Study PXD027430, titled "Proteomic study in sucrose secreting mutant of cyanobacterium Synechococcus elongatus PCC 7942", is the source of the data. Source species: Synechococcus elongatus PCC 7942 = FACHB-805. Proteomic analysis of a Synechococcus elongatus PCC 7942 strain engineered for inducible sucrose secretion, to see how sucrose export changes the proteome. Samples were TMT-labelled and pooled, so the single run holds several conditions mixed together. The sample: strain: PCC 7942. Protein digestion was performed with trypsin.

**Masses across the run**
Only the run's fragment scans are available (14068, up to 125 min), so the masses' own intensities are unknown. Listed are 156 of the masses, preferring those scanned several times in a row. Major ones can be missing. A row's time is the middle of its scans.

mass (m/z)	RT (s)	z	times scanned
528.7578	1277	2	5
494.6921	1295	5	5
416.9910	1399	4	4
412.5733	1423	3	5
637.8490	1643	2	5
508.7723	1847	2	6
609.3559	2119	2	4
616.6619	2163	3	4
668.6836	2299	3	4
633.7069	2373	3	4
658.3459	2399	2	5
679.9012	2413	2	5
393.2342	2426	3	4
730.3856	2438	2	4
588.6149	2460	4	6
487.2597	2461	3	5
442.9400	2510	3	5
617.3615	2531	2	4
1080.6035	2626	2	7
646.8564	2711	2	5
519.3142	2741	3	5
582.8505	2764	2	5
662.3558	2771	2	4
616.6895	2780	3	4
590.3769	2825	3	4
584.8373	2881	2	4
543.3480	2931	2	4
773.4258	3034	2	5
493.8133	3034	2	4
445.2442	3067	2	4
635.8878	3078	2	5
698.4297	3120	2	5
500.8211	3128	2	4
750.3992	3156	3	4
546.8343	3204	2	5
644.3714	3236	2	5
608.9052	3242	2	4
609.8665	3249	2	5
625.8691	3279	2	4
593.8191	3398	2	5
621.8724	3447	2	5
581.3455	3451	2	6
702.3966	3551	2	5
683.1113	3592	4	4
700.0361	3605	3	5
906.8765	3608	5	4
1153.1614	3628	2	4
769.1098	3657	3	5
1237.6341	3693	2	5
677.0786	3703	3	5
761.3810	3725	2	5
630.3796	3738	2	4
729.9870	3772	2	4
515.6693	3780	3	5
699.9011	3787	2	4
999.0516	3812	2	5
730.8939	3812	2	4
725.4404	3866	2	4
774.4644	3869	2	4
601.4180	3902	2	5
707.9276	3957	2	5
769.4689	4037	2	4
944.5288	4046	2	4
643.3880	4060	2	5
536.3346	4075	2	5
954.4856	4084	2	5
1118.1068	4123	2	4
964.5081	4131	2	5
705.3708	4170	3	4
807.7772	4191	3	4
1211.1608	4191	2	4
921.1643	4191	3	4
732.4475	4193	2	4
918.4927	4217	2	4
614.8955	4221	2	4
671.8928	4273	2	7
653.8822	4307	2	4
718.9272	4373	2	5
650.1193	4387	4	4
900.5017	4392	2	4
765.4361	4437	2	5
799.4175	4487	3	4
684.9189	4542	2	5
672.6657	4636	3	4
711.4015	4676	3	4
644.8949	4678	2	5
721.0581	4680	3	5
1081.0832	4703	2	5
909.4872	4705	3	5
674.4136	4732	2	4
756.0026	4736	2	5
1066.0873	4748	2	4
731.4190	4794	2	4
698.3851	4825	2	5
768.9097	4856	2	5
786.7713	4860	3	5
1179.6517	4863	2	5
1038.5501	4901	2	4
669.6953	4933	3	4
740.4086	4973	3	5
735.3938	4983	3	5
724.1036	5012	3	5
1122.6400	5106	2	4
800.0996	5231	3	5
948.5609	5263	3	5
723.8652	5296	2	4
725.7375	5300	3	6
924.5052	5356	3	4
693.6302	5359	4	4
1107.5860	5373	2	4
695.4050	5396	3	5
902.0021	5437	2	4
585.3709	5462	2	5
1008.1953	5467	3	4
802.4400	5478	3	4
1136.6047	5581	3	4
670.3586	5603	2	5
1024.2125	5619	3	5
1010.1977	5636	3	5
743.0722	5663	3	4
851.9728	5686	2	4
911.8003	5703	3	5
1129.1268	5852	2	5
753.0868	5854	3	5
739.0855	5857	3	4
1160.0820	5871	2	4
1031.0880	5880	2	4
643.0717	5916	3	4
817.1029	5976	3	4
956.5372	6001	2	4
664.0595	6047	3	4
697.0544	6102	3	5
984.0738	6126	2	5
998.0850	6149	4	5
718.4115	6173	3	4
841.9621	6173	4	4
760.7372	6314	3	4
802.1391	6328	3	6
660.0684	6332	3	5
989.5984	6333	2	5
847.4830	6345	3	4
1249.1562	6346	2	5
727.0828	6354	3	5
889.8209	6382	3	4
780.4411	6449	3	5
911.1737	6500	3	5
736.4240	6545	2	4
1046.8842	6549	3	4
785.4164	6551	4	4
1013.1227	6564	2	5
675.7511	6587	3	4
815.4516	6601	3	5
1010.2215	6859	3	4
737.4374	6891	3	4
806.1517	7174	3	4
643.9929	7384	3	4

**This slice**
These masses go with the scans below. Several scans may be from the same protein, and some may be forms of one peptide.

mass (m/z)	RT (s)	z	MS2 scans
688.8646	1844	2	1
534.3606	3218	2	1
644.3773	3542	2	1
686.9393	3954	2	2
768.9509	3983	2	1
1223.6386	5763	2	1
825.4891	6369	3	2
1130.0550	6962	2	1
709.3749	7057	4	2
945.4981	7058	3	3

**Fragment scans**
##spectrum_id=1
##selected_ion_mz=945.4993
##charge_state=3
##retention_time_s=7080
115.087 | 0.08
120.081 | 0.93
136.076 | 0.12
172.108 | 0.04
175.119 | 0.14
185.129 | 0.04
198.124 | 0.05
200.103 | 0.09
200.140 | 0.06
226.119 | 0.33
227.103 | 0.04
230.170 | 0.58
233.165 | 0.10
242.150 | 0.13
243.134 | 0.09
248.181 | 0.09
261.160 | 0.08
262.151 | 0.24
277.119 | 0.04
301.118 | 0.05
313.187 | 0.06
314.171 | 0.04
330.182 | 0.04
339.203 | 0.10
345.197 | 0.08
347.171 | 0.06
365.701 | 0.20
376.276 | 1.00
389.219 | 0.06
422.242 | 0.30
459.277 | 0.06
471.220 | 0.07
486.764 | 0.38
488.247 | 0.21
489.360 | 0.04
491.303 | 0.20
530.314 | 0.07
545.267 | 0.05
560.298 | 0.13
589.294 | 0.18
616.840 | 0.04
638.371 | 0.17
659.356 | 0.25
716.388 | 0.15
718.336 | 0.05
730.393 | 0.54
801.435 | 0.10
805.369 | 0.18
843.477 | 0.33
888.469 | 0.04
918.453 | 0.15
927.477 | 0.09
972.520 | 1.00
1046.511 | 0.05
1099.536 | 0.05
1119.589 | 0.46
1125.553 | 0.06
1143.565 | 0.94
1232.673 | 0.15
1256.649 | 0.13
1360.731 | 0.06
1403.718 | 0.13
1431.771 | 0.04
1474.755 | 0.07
Peptide candidates:
1) (tmt)-TQAEALEFLQAFLPQLSETPESR	almost certain
Protein: Triosephosphate isomerase (tpiA, Q31NS8)
Peaks accounted for: b7 972.520; y10 1143.565; F immonium 120.081; tag ion 230.170; b5 730.393; b8 1119.589; internal-PQ 226.119; b6 843.477; b4 659.356; y2 262.151; y4 488.247; y5 589.294; y7 805.369; b9 1232.673; y8 918.453; y1 175.119; internal-LQ 242.150; y11 1256.649; y12 1403.718; internal-LPQ 339.203; internal-FL-CO 233.165; internal-QA 200.103; internal-LE 243.134; internal-FL 261.160; y4-NH3 471.220; y13 1474.755; b3 530.314; internal-FLQ 389.219; y10-H2O 1125.553; b10 1360.731; b2 459.277; internal-QAF 347.171; internal-LQA 313.187; internal-PQ-CO 198.124; y9 1046.511; y6 718.336; internal-EAL 314.171; b11 1431.771; internal-QA-CO 172.108; internal-PE 227.103; internal-EF 277.119; internal-AL 185.129

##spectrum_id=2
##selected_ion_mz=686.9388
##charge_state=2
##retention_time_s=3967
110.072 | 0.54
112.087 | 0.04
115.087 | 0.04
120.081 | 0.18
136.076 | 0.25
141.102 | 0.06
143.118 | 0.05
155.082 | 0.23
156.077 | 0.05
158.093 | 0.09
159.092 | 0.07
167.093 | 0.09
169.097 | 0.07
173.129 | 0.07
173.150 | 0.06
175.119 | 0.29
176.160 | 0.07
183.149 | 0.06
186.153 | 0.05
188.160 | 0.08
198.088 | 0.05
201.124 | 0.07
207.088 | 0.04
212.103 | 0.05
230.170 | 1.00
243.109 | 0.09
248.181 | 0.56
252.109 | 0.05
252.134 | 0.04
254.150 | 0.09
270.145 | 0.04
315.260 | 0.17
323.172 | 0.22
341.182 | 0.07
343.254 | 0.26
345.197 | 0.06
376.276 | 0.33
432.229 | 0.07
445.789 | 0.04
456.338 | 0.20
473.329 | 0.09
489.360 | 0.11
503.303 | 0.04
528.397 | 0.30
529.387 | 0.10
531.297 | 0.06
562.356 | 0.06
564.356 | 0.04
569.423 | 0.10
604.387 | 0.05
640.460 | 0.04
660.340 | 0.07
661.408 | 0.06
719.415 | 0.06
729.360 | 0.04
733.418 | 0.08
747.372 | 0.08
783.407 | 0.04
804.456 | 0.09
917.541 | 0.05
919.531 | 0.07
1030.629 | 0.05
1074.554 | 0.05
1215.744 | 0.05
Peptide candidates:
1) (tmt)-IIIAGNWK(tmt)	almost certain
Protein: Triosephosphate isomerase (tpiA, Q31NS8)
Peaks accounted for: tag ion 230.170; y1 376.276; b1 343.254; b2 456.338; a1 315.260; b3 569.423; y5 804.456; y4 733.418; W immonium 159.092; y2 562.356; y7 1030.629; y6 917.541; b4 640.460

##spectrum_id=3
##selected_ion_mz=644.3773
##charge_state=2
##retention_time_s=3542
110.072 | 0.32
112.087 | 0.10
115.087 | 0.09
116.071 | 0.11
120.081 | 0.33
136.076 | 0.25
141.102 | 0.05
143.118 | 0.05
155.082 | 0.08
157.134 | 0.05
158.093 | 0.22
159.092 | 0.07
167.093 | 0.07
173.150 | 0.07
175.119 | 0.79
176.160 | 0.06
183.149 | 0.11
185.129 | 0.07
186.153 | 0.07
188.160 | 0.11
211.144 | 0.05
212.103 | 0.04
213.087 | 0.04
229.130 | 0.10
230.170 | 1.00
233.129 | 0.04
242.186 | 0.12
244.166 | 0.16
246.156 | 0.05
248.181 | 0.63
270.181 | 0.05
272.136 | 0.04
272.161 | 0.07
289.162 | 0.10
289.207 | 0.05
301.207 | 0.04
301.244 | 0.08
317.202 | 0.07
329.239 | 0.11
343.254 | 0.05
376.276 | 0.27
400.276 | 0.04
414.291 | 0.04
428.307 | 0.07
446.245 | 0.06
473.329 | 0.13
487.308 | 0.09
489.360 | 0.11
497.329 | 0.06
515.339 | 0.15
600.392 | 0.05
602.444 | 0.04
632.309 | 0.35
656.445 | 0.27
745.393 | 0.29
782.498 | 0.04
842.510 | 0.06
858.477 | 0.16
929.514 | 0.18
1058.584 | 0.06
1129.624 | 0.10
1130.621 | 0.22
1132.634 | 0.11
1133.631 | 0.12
Peptide candidates:
1) (tmt)-SEADLLAIAR	almost certain
Protein: FAD-binding PCMH-type domain-containing protein (Synpcc7942_0567, Q31QS0)
Peaks accounted for: tag ion 230.170; y1 175.119; b4 632.309; b5 745.393; y6 656.445; y1-NH3 158.093; b7 929.514; b6 858.477; R-NH3 immonium 112.087; y2-NH3 229.130; b1 317.202; y8 842.510; b2 446.245; y2 246.156; a1 289.207

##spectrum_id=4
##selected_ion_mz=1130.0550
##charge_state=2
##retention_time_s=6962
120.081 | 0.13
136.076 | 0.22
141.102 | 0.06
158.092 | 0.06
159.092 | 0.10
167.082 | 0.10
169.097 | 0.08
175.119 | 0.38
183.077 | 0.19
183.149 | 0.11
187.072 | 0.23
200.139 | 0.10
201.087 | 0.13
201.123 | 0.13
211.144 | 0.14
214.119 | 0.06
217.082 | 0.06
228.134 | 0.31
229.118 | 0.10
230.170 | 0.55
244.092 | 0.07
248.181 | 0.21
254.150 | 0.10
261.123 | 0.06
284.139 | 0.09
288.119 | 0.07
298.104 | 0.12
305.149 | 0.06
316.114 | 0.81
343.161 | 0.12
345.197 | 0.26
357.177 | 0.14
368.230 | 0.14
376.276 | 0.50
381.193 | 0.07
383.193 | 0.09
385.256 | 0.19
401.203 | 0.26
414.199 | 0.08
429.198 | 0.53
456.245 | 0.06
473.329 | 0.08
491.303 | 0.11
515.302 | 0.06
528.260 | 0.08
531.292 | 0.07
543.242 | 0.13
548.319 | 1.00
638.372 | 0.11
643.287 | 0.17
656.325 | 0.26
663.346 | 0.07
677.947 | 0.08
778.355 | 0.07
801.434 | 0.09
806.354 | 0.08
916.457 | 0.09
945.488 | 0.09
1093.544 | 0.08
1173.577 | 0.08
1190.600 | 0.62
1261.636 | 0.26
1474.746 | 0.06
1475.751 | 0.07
Peptide candidates:
1) (ac)-SADINLENVAPPWFDYPLR	almost certain
Protein: Thioesterase domain-containing protein (Synpcc7942_0701, Q31QD6)
Peaks accounted for: y4 548.319; b3 316.114; y9 1190.600; b4 429.198; y1 175.119; internal-IN 228.134; y10 1261.636; a4 401.203; b6 656.325; internal-AD 187.072; Y immonium 136.076; b2-H2O 183.077; y3 385.256; internal-PPWFD 643.287; internal-NLE 357.177; y3-NH3 368.230; internal-PL 211.144; F immonium 120.081; b2 201.087; internal-DI-CO 201.123; b5 543.242; b3-H2O 298.104; internal-DIN 343.161; internal-PL-CO 183.149; internal-IN-CO 200.139; internal-DI 229.118; W immonium 159.092; internal-PW 284.139; internal-PPWF 528.260; y9-NH3 1173.577; internal-AP 169.097; y8 1093.544; internal-ADIN 414.199; internal-PPWFDY 806.354; a3 288.119; y4-NH3 531.292; internal-PPW 381.193; y5 663.346; y12 iso1 1475.751; internal-EN 244.092; internal-AP-CO 141.102; y1-NH3 158.092; y12 1474.746; internal-DINL 456.245; internal-NV 214.119; internal-YP 261.123

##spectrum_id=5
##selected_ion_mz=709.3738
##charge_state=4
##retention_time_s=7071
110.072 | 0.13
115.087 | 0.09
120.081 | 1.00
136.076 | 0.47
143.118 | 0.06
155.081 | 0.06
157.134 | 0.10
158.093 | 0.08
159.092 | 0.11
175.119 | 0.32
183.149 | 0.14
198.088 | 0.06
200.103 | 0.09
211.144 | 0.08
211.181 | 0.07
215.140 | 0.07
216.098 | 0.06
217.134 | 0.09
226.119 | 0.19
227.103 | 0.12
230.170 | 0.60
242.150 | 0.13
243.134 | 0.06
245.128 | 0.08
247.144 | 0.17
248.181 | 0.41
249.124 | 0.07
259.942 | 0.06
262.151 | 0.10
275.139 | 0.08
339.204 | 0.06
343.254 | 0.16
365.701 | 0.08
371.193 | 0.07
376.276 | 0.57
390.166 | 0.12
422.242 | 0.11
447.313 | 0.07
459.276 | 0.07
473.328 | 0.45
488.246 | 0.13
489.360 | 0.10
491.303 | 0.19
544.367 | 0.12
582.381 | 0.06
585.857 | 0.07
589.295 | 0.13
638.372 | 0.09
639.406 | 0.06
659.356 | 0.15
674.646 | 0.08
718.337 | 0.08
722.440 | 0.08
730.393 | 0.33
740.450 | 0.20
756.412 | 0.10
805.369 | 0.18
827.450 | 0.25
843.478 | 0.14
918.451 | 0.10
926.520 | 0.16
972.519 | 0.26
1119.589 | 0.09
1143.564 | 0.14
The same neutral mass as scan 1, in a different charge state and at about the same time. Shared peaks include that scan's y1, y2, y4, y5, y6, y7, y8 and y10.
Peptide candidates:
1) (tmt)-TQAEALEFLQAFLPQLSETPESR	almost certain
Protein: Triosephosphate isomerase (tpiA, Q31NS8)
Peaks accounted for: F immonium 120.081; tag ion 230.170; b5 730.393; y1 175.119; b7 972.519; y7 805.369; b4 659.356; b6 843.478; y10 1143.564; y5 589.295; y4 488.246; y2 262.151; y8 918.451; b8 1119.589; y6 718.337; y1-NH3 158.093; b2 459.276; internal-LPQ 339.204

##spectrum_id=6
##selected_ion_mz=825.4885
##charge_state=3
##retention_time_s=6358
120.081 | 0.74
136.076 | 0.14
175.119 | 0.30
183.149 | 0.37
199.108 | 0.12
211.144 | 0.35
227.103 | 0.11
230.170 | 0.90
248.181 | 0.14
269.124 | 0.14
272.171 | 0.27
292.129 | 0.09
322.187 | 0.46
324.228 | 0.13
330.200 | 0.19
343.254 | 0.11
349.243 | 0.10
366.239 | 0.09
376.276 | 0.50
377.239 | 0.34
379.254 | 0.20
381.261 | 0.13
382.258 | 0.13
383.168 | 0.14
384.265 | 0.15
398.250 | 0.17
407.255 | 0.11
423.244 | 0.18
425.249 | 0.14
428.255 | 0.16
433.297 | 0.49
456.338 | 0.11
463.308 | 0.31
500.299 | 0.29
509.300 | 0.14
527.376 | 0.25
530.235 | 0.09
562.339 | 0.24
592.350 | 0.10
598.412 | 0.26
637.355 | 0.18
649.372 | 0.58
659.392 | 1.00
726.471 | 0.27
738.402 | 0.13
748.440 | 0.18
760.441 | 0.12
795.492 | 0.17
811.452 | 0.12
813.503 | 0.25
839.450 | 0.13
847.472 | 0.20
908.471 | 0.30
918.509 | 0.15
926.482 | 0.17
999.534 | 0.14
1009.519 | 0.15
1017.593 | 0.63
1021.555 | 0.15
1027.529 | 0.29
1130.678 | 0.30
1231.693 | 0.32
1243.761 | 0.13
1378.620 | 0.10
Peptide candidates:
1) (tmt)-LLAAQSFGLLPILC(cam)VGESK(tmt)	almost certain
Protein: Triosephosphate isomerase (tpiA, Q31NS8)
Peaks accounted for: tag ion 230.170; F immonium 120.081; b8 1017.593; y4 649.372; y1 376.276; y9 1231.693; y2 463.308; y6 908.471; b9 1130.678; b5 726.471; b4 598.412; b6 813.503; b3 527.376; y5 748.440; b6-H2O 795.492; y7 1021.555; b10 1243.761; internal-LLP 324.228; b2 456.338; b1 343.254; y3 592.350; internal-SFG 292.129
Likely interfering peptide: (tmt)-FPYTTSTPGNNFASTPEGK(tmt), 3+, precursor 825.43. Ions: y2 433.297; y3 562.339; b3 637.355; y4 659.392; b4 738.402; y5 760.441; b5 839.450; y6 847.472; y7 918.509; b6 926.482; b7 1027.529

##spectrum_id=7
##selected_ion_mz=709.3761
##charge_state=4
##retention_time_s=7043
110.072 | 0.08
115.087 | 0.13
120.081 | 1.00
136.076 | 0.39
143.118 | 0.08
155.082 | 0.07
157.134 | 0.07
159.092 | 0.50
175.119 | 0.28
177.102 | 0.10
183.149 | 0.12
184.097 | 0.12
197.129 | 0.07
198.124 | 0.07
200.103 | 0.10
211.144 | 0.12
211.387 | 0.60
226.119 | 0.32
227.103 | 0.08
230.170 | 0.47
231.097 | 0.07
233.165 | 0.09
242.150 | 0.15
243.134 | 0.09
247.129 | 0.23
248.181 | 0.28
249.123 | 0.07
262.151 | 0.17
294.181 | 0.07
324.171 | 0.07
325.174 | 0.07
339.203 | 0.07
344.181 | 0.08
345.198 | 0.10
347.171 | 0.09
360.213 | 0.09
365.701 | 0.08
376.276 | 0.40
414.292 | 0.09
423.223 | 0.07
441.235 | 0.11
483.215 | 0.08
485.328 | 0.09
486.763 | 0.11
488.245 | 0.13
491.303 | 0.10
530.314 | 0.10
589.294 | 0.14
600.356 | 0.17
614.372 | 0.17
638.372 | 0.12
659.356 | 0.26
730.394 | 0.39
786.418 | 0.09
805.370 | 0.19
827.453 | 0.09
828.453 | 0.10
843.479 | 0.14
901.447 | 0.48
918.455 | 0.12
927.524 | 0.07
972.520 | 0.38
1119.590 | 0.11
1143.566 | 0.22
The same neutral mass as scan 1, in a different charge state. Shared peaks include that scan's b8, y1, y2, y4, y5, y7, y8 and y10.
Peptide candidates:
1) (tmt)-TQAEALEFLQAFLPQLSETPESR	almost certain
Protein: Triosephosphate isomerase (tpiA, Q31NS8)
Peaks accounted for: F immonium 120.081; tag ion 230.170; b5 730.394; b7 972.520; y1 175.119; b4 659.356; y10 1143.566; y7 805.370; y2 262.151; y5 589.294; b6 843.479; y4 488.245; y8 918.455; b8 1119.590; b3 530.314; internal-QAF 347.171; internal-LPQ 339.203

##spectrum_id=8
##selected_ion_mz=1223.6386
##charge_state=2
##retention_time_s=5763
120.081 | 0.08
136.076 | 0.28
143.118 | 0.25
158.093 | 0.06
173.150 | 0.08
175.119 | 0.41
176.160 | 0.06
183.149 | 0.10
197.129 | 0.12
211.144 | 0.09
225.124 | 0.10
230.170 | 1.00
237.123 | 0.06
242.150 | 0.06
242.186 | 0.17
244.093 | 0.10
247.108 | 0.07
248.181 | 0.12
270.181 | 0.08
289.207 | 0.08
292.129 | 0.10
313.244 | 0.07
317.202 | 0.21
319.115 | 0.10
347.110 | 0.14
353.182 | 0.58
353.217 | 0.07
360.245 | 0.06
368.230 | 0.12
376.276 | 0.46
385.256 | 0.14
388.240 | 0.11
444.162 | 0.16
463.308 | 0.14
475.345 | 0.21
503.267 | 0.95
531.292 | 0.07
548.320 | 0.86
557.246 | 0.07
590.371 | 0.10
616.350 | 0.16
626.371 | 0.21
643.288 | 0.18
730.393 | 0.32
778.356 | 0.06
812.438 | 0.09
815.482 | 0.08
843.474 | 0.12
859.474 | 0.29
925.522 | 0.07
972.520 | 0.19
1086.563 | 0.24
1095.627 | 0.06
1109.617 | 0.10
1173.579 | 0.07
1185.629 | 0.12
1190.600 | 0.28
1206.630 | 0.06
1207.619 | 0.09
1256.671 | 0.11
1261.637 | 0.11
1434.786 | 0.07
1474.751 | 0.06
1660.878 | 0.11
Compared with scan 4, this peptide measures about 187.17 Da heavier. The peaks in common include that scan's y1, y3, y4, y9, y10 and y12. Shifted by that mass: scan 4's b4 to 616.350, b5 to 730.393, b6 to 843.474.
Peptide candidates:
1) (tmt)-SADINLENVAPPWFDYPLR	almost certain
Protein: Thioesterase domain-containing protein (Synpcc7942_0701, Q31QD6)
Peaks accounted for: tag ion 230.170; b3 503.267; y4 548.320; y1 175.119; b5 730.393; Y immonium 136.076; y9 1190.600; b8 1086.563; b1 317.202; b7 972.520; internal-PPWFD 643.288; b4 616.350; y3 385.256; b6 843.474; b9 1185.629; y3-NH3 368.230; b2 388.240; y10 1261.637; b10 1256.671; internal-PL-CO 183.149; internal-EN 244.093; internal-PL 211.144; a1 289.207; a6 815.482; F immonium 120.081; y9-NH3 1173.579; y4-NH3 531.292; y1-NH3 158.093; a2 360.245; y12 1474.751

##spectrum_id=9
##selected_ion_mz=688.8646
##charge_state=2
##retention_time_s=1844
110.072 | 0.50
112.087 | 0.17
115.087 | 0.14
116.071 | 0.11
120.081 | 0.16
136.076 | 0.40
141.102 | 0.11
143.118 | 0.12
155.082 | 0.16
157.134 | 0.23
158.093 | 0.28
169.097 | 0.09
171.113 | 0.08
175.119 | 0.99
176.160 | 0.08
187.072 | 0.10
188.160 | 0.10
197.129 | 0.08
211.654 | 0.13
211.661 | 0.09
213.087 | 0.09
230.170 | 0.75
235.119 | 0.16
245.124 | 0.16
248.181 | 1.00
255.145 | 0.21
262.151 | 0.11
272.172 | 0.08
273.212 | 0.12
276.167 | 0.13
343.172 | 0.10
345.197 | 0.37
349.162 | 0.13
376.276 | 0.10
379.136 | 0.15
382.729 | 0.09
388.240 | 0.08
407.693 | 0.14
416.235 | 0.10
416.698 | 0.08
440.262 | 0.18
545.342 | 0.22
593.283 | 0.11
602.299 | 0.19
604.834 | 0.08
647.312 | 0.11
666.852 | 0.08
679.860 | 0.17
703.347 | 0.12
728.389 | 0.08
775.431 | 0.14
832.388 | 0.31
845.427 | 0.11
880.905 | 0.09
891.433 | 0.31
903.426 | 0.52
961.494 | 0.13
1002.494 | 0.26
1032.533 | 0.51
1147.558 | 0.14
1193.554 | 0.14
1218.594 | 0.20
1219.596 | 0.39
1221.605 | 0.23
Peptide candidates:
1) (tmt)-DAGETEAVISR	almost certain
Protein: Triosephosphate isomerase (tpiA, Q31NS8)
Peaks accounted for: y1 175.119; tag ion 230.170; b7 903.426; y10 1032.533; b1 345.197; b6 832.388; y1-NH3 158.093; b8 1002.494; y5 545.342; b4 602.299; prec-H2O²⁺ 679.860; R-NH3 immonium 112.087; y2-NH3 245.124; y7 775.431; y9 961.494; b5 703.347; y2 262.151; b2 416.235; a2 388.240

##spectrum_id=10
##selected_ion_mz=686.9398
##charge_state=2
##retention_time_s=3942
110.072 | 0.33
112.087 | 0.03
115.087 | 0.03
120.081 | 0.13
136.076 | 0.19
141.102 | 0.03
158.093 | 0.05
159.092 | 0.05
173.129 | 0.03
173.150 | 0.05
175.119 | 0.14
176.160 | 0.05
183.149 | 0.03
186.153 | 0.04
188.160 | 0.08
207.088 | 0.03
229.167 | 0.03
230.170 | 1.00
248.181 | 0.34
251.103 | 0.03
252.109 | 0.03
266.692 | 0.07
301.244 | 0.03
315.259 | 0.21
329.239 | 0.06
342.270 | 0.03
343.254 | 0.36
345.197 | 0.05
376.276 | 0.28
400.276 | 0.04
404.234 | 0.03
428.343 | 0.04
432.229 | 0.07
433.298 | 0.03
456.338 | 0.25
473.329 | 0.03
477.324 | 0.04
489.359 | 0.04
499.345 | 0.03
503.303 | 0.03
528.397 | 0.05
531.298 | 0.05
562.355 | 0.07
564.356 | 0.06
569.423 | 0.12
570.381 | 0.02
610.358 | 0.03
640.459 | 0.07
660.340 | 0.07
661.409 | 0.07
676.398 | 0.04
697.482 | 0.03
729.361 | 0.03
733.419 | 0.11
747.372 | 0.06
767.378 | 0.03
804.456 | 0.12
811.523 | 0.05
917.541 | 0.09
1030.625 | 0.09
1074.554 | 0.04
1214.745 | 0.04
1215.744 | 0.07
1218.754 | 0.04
The same precursor as scan 2 and at about the same time. The peaks in common include scan 2's b3, b4, y1, y2, y4, y5, y6 and y7.
Peptide candidates:
1) (tmt)-IIIAGNWK(tmt)	almost certain
Protein: Triosephosphate isomerase (tpiA, Q31NS8)
Peaks accounted for: tag ion 230.170; b1 343.254; y1 376.276; b2 456.338; a1 315.259; y5 804.456; b3 569.423; y4 733.419; y6 917.541; y7 1030.625; y2 562.355; b4 640.459; W immonium 159.092; b6 811.523; y3 676.398; a2 428.343; b5 697.482

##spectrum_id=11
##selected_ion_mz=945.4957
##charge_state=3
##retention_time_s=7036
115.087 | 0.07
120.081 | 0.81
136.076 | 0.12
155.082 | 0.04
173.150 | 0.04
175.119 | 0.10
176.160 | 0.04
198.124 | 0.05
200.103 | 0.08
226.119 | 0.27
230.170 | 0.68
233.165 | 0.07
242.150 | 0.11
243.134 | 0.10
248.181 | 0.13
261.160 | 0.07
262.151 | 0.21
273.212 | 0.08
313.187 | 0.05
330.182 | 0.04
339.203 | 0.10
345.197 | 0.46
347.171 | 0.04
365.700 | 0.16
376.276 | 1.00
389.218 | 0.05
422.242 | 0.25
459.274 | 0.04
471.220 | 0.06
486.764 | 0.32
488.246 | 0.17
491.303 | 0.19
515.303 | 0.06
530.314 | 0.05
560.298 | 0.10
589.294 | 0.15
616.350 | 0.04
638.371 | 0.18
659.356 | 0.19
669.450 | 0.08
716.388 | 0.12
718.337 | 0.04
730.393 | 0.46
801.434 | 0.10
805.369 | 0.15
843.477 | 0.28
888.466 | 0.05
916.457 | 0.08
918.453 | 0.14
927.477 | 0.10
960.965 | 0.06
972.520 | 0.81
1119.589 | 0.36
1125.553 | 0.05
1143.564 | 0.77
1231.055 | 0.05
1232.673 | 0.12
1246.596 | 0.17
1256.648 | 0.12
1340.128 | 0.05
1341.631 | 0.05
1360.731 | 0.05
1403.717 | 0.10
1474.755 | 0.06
Same neutral mass as scan 5, in a different charge state. Recurring here: that scan's y1, y2, y4, y5, y6, y7, y8 and y10.
Peptide candidates:
1) (tmt)-TQAEALEFLQAFLPQLSETPESR	almost certain
Protein: Triosephosphate isomerase (tpiA, Q31NS8)
Peaks accounted for: b7 972.520; F immonium 120.081; y10 1143.564; tag ion 230.170; b5 730.393; b8 1119.589; b6 843.477; internal-PQ 226.119; y2 262.151; b4 659.356; y4 488.246; y5 589.294; y7 805.369; y8 918.453; y11 1256.648; b9 1232.673; internal-LQ 242.150; y1 175.119; y12 1403.717; internal-LPQ 339.203; internal-LE 243.134; internal-QA 200.103; internal-FL-CO 233.165; internal-FL 261.160; y13 1474.755; y4-NH3 471.220; internal-FLQ 389.218; y10-H2O 1125.553; internal-LQA 313.187; internal-PQ-CO 198.124; b10 1360.731; b3 530.314; internal-QAF 347.171; b2 459.274; y6 718.337

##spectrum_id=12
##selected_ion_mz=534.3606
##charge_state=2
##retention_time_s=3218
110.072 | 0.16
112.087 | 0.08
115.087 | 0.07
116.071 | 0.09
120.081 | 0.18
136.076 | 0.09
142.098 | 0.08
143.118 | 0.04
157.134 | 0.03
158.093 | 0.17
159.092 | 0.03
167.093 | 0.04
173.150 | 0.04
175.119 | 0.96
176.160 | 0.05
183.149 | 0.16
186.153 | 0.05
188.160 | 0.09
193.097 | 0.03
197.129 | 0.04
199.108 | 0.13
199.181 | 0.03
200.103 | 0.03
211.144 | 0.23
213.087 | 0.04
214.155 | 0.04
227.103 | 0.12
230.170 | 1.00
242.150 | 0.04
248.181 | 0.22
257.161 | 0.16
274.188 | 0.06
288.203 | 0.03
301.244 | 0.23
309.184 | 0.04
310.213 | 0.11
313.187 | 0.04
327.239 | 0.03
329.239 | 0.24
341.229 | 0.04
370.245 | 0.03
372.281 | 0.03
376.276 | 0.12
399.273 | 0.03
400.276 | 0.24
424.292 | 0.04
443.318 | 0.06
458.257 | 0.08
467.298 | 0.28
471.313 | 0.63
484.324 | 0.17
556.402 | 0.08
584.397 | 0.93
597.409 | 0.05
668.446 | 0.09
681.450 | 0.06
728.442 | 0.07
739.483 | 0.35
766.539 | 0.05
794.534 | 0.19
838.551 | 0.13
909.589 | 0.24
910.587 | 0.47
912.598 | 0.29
Peptide candidates:
1) (tmt)-VAALPLVR	almost certain
Protein: FAD-binding PCMH-type domain-containing protein (Synpcc7942_0567, Q31QS0)
Peaks accounted for: tag ion 230.170; y1 175.119; b4 584.397; b3 471.313; y7 739.483; y4-NH3 467.298; b2 400.276; b1 329.239; a1 301.244; internal-LP 211.144; b6 794.534; y1-NH3 158.093; y4 484.324; y2-NH3 257.161; internal-LP-CO 183.149; internal-PLV 310.213; y6 668.446; R-NH3 immonium 112.087; a4 556.402; b5 681.450; y2 274.188; a3 443.318; y5 597.409; a6 766.539; a2 372.281; y7²⁺ 370.245

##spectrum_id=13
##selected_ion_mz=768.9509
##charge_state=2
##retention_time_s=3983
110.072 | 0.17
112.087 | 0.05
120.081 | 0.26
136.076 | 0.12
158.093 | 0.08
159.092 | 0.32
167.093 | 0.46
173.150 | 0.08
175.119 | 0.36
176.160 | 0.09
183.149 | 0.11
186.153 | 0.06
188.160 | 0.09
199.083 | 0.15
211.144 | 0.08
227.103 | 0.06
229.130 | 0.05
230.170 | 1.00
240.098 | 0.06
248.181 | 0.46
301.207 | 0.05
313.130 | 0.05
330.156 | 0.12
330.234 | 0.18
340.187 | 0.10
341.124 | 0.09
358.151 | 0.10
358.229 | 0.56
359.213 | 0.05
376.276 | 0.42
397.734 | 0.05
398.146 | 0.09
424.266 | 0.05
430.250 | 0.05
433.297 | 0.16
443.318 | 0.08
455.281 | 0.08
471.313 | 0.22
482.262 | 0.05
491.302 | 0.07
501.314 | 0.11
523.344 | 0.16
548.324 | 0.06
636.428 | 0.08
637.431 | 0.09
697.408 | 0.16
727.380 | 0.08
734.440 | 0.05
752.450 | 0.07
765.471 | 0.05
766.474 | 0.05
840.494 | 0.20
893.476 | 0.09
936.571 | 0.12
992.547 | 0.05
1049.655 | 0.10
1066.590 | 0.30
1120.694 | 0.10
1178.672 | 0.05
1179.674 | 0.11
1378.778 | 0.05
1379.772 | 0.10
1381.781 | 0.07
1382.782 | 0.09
Peptide candidates:
1) (tmt)-QLPEPLEAAIAR	almost certain
Protein: Thioesterase domain-containing protein (Synpcc7942_0701, Q31QD6)
Peaks accounted for: tag ion 230.170; b1 358.229; y1 175.119; y10 1066.590; b2 471.313; y8 840.494; a1 330.234; b4 697.408; y5 501.314; y11 1179.674; internal-LPE 340.187; y1-NH3 158.093; a2 443.318; internal-PLEAA 482.262; R-NH3 immonium 112.087; y2-NH3 229.130; b9 1178.672

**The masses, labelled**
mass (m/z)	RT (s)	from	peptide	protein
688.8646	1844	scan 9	(tmt)-DAGETEAVISR	tpiA
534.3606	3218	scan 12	(tmt)-VAALPLVR	FAD-binding PCMH-type domain-containing protein (Q31QS0)
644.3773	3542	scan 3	(tmt)-SEADLLAIAR	FAD-binding PCMH-type domain-containing protein (Q31QS0)
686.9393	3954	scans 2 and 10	(tmt)-IIIAGNWK(tmt)	tpiA
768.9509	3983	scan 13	(tmt)-QLPEPLEAAIAR	Thioesterase domain-containing protein (Q31QD6)
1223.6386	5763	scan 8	(tmt)-SADINLENVAPPWFDYPLR	Thioesterase domain-containing protein (Q31QD6)
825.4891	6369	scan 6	(tmt)-LLAAQSFGLLPILC(cam)VGESK(tmt)	tpiA
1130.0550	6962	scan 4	(ac)-SADINLENVAPPWFDYPLR	Thioesterase domain-containing protein (Q31QD6)
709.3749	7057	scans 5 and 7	(tmt)-TQAEALEFLQAFLPQLSETPESR	tpiA
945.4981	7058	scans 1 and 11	(tmt)-TQAEALEFLQAFLPQLSETPESR	tpiA

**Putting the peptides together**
- Scans 1, 2, 5, 6, 7, 9, 10 and 11: 4 peptides of Triosephosphate isomerase (tpiA, Q31NS8). These scans cover residues 25-32, 36-58, 135-153 and 157-167 of its 263 residues.
- Scans 3 and 12: 2 peptides of FAD-binding PCMH-type domain-containing protein (Synpcc7942_0567, Q31QS0). These scans cover residues 54-63 and 371-378 of its 449 residues.
- Scans 4, 8 and 13: 2 peptides of Thioesterase domain-containing protein (Synpcc7942_0701, Q31QD6). These scans cover residues 2-20 and 133-144 of its 153 residues.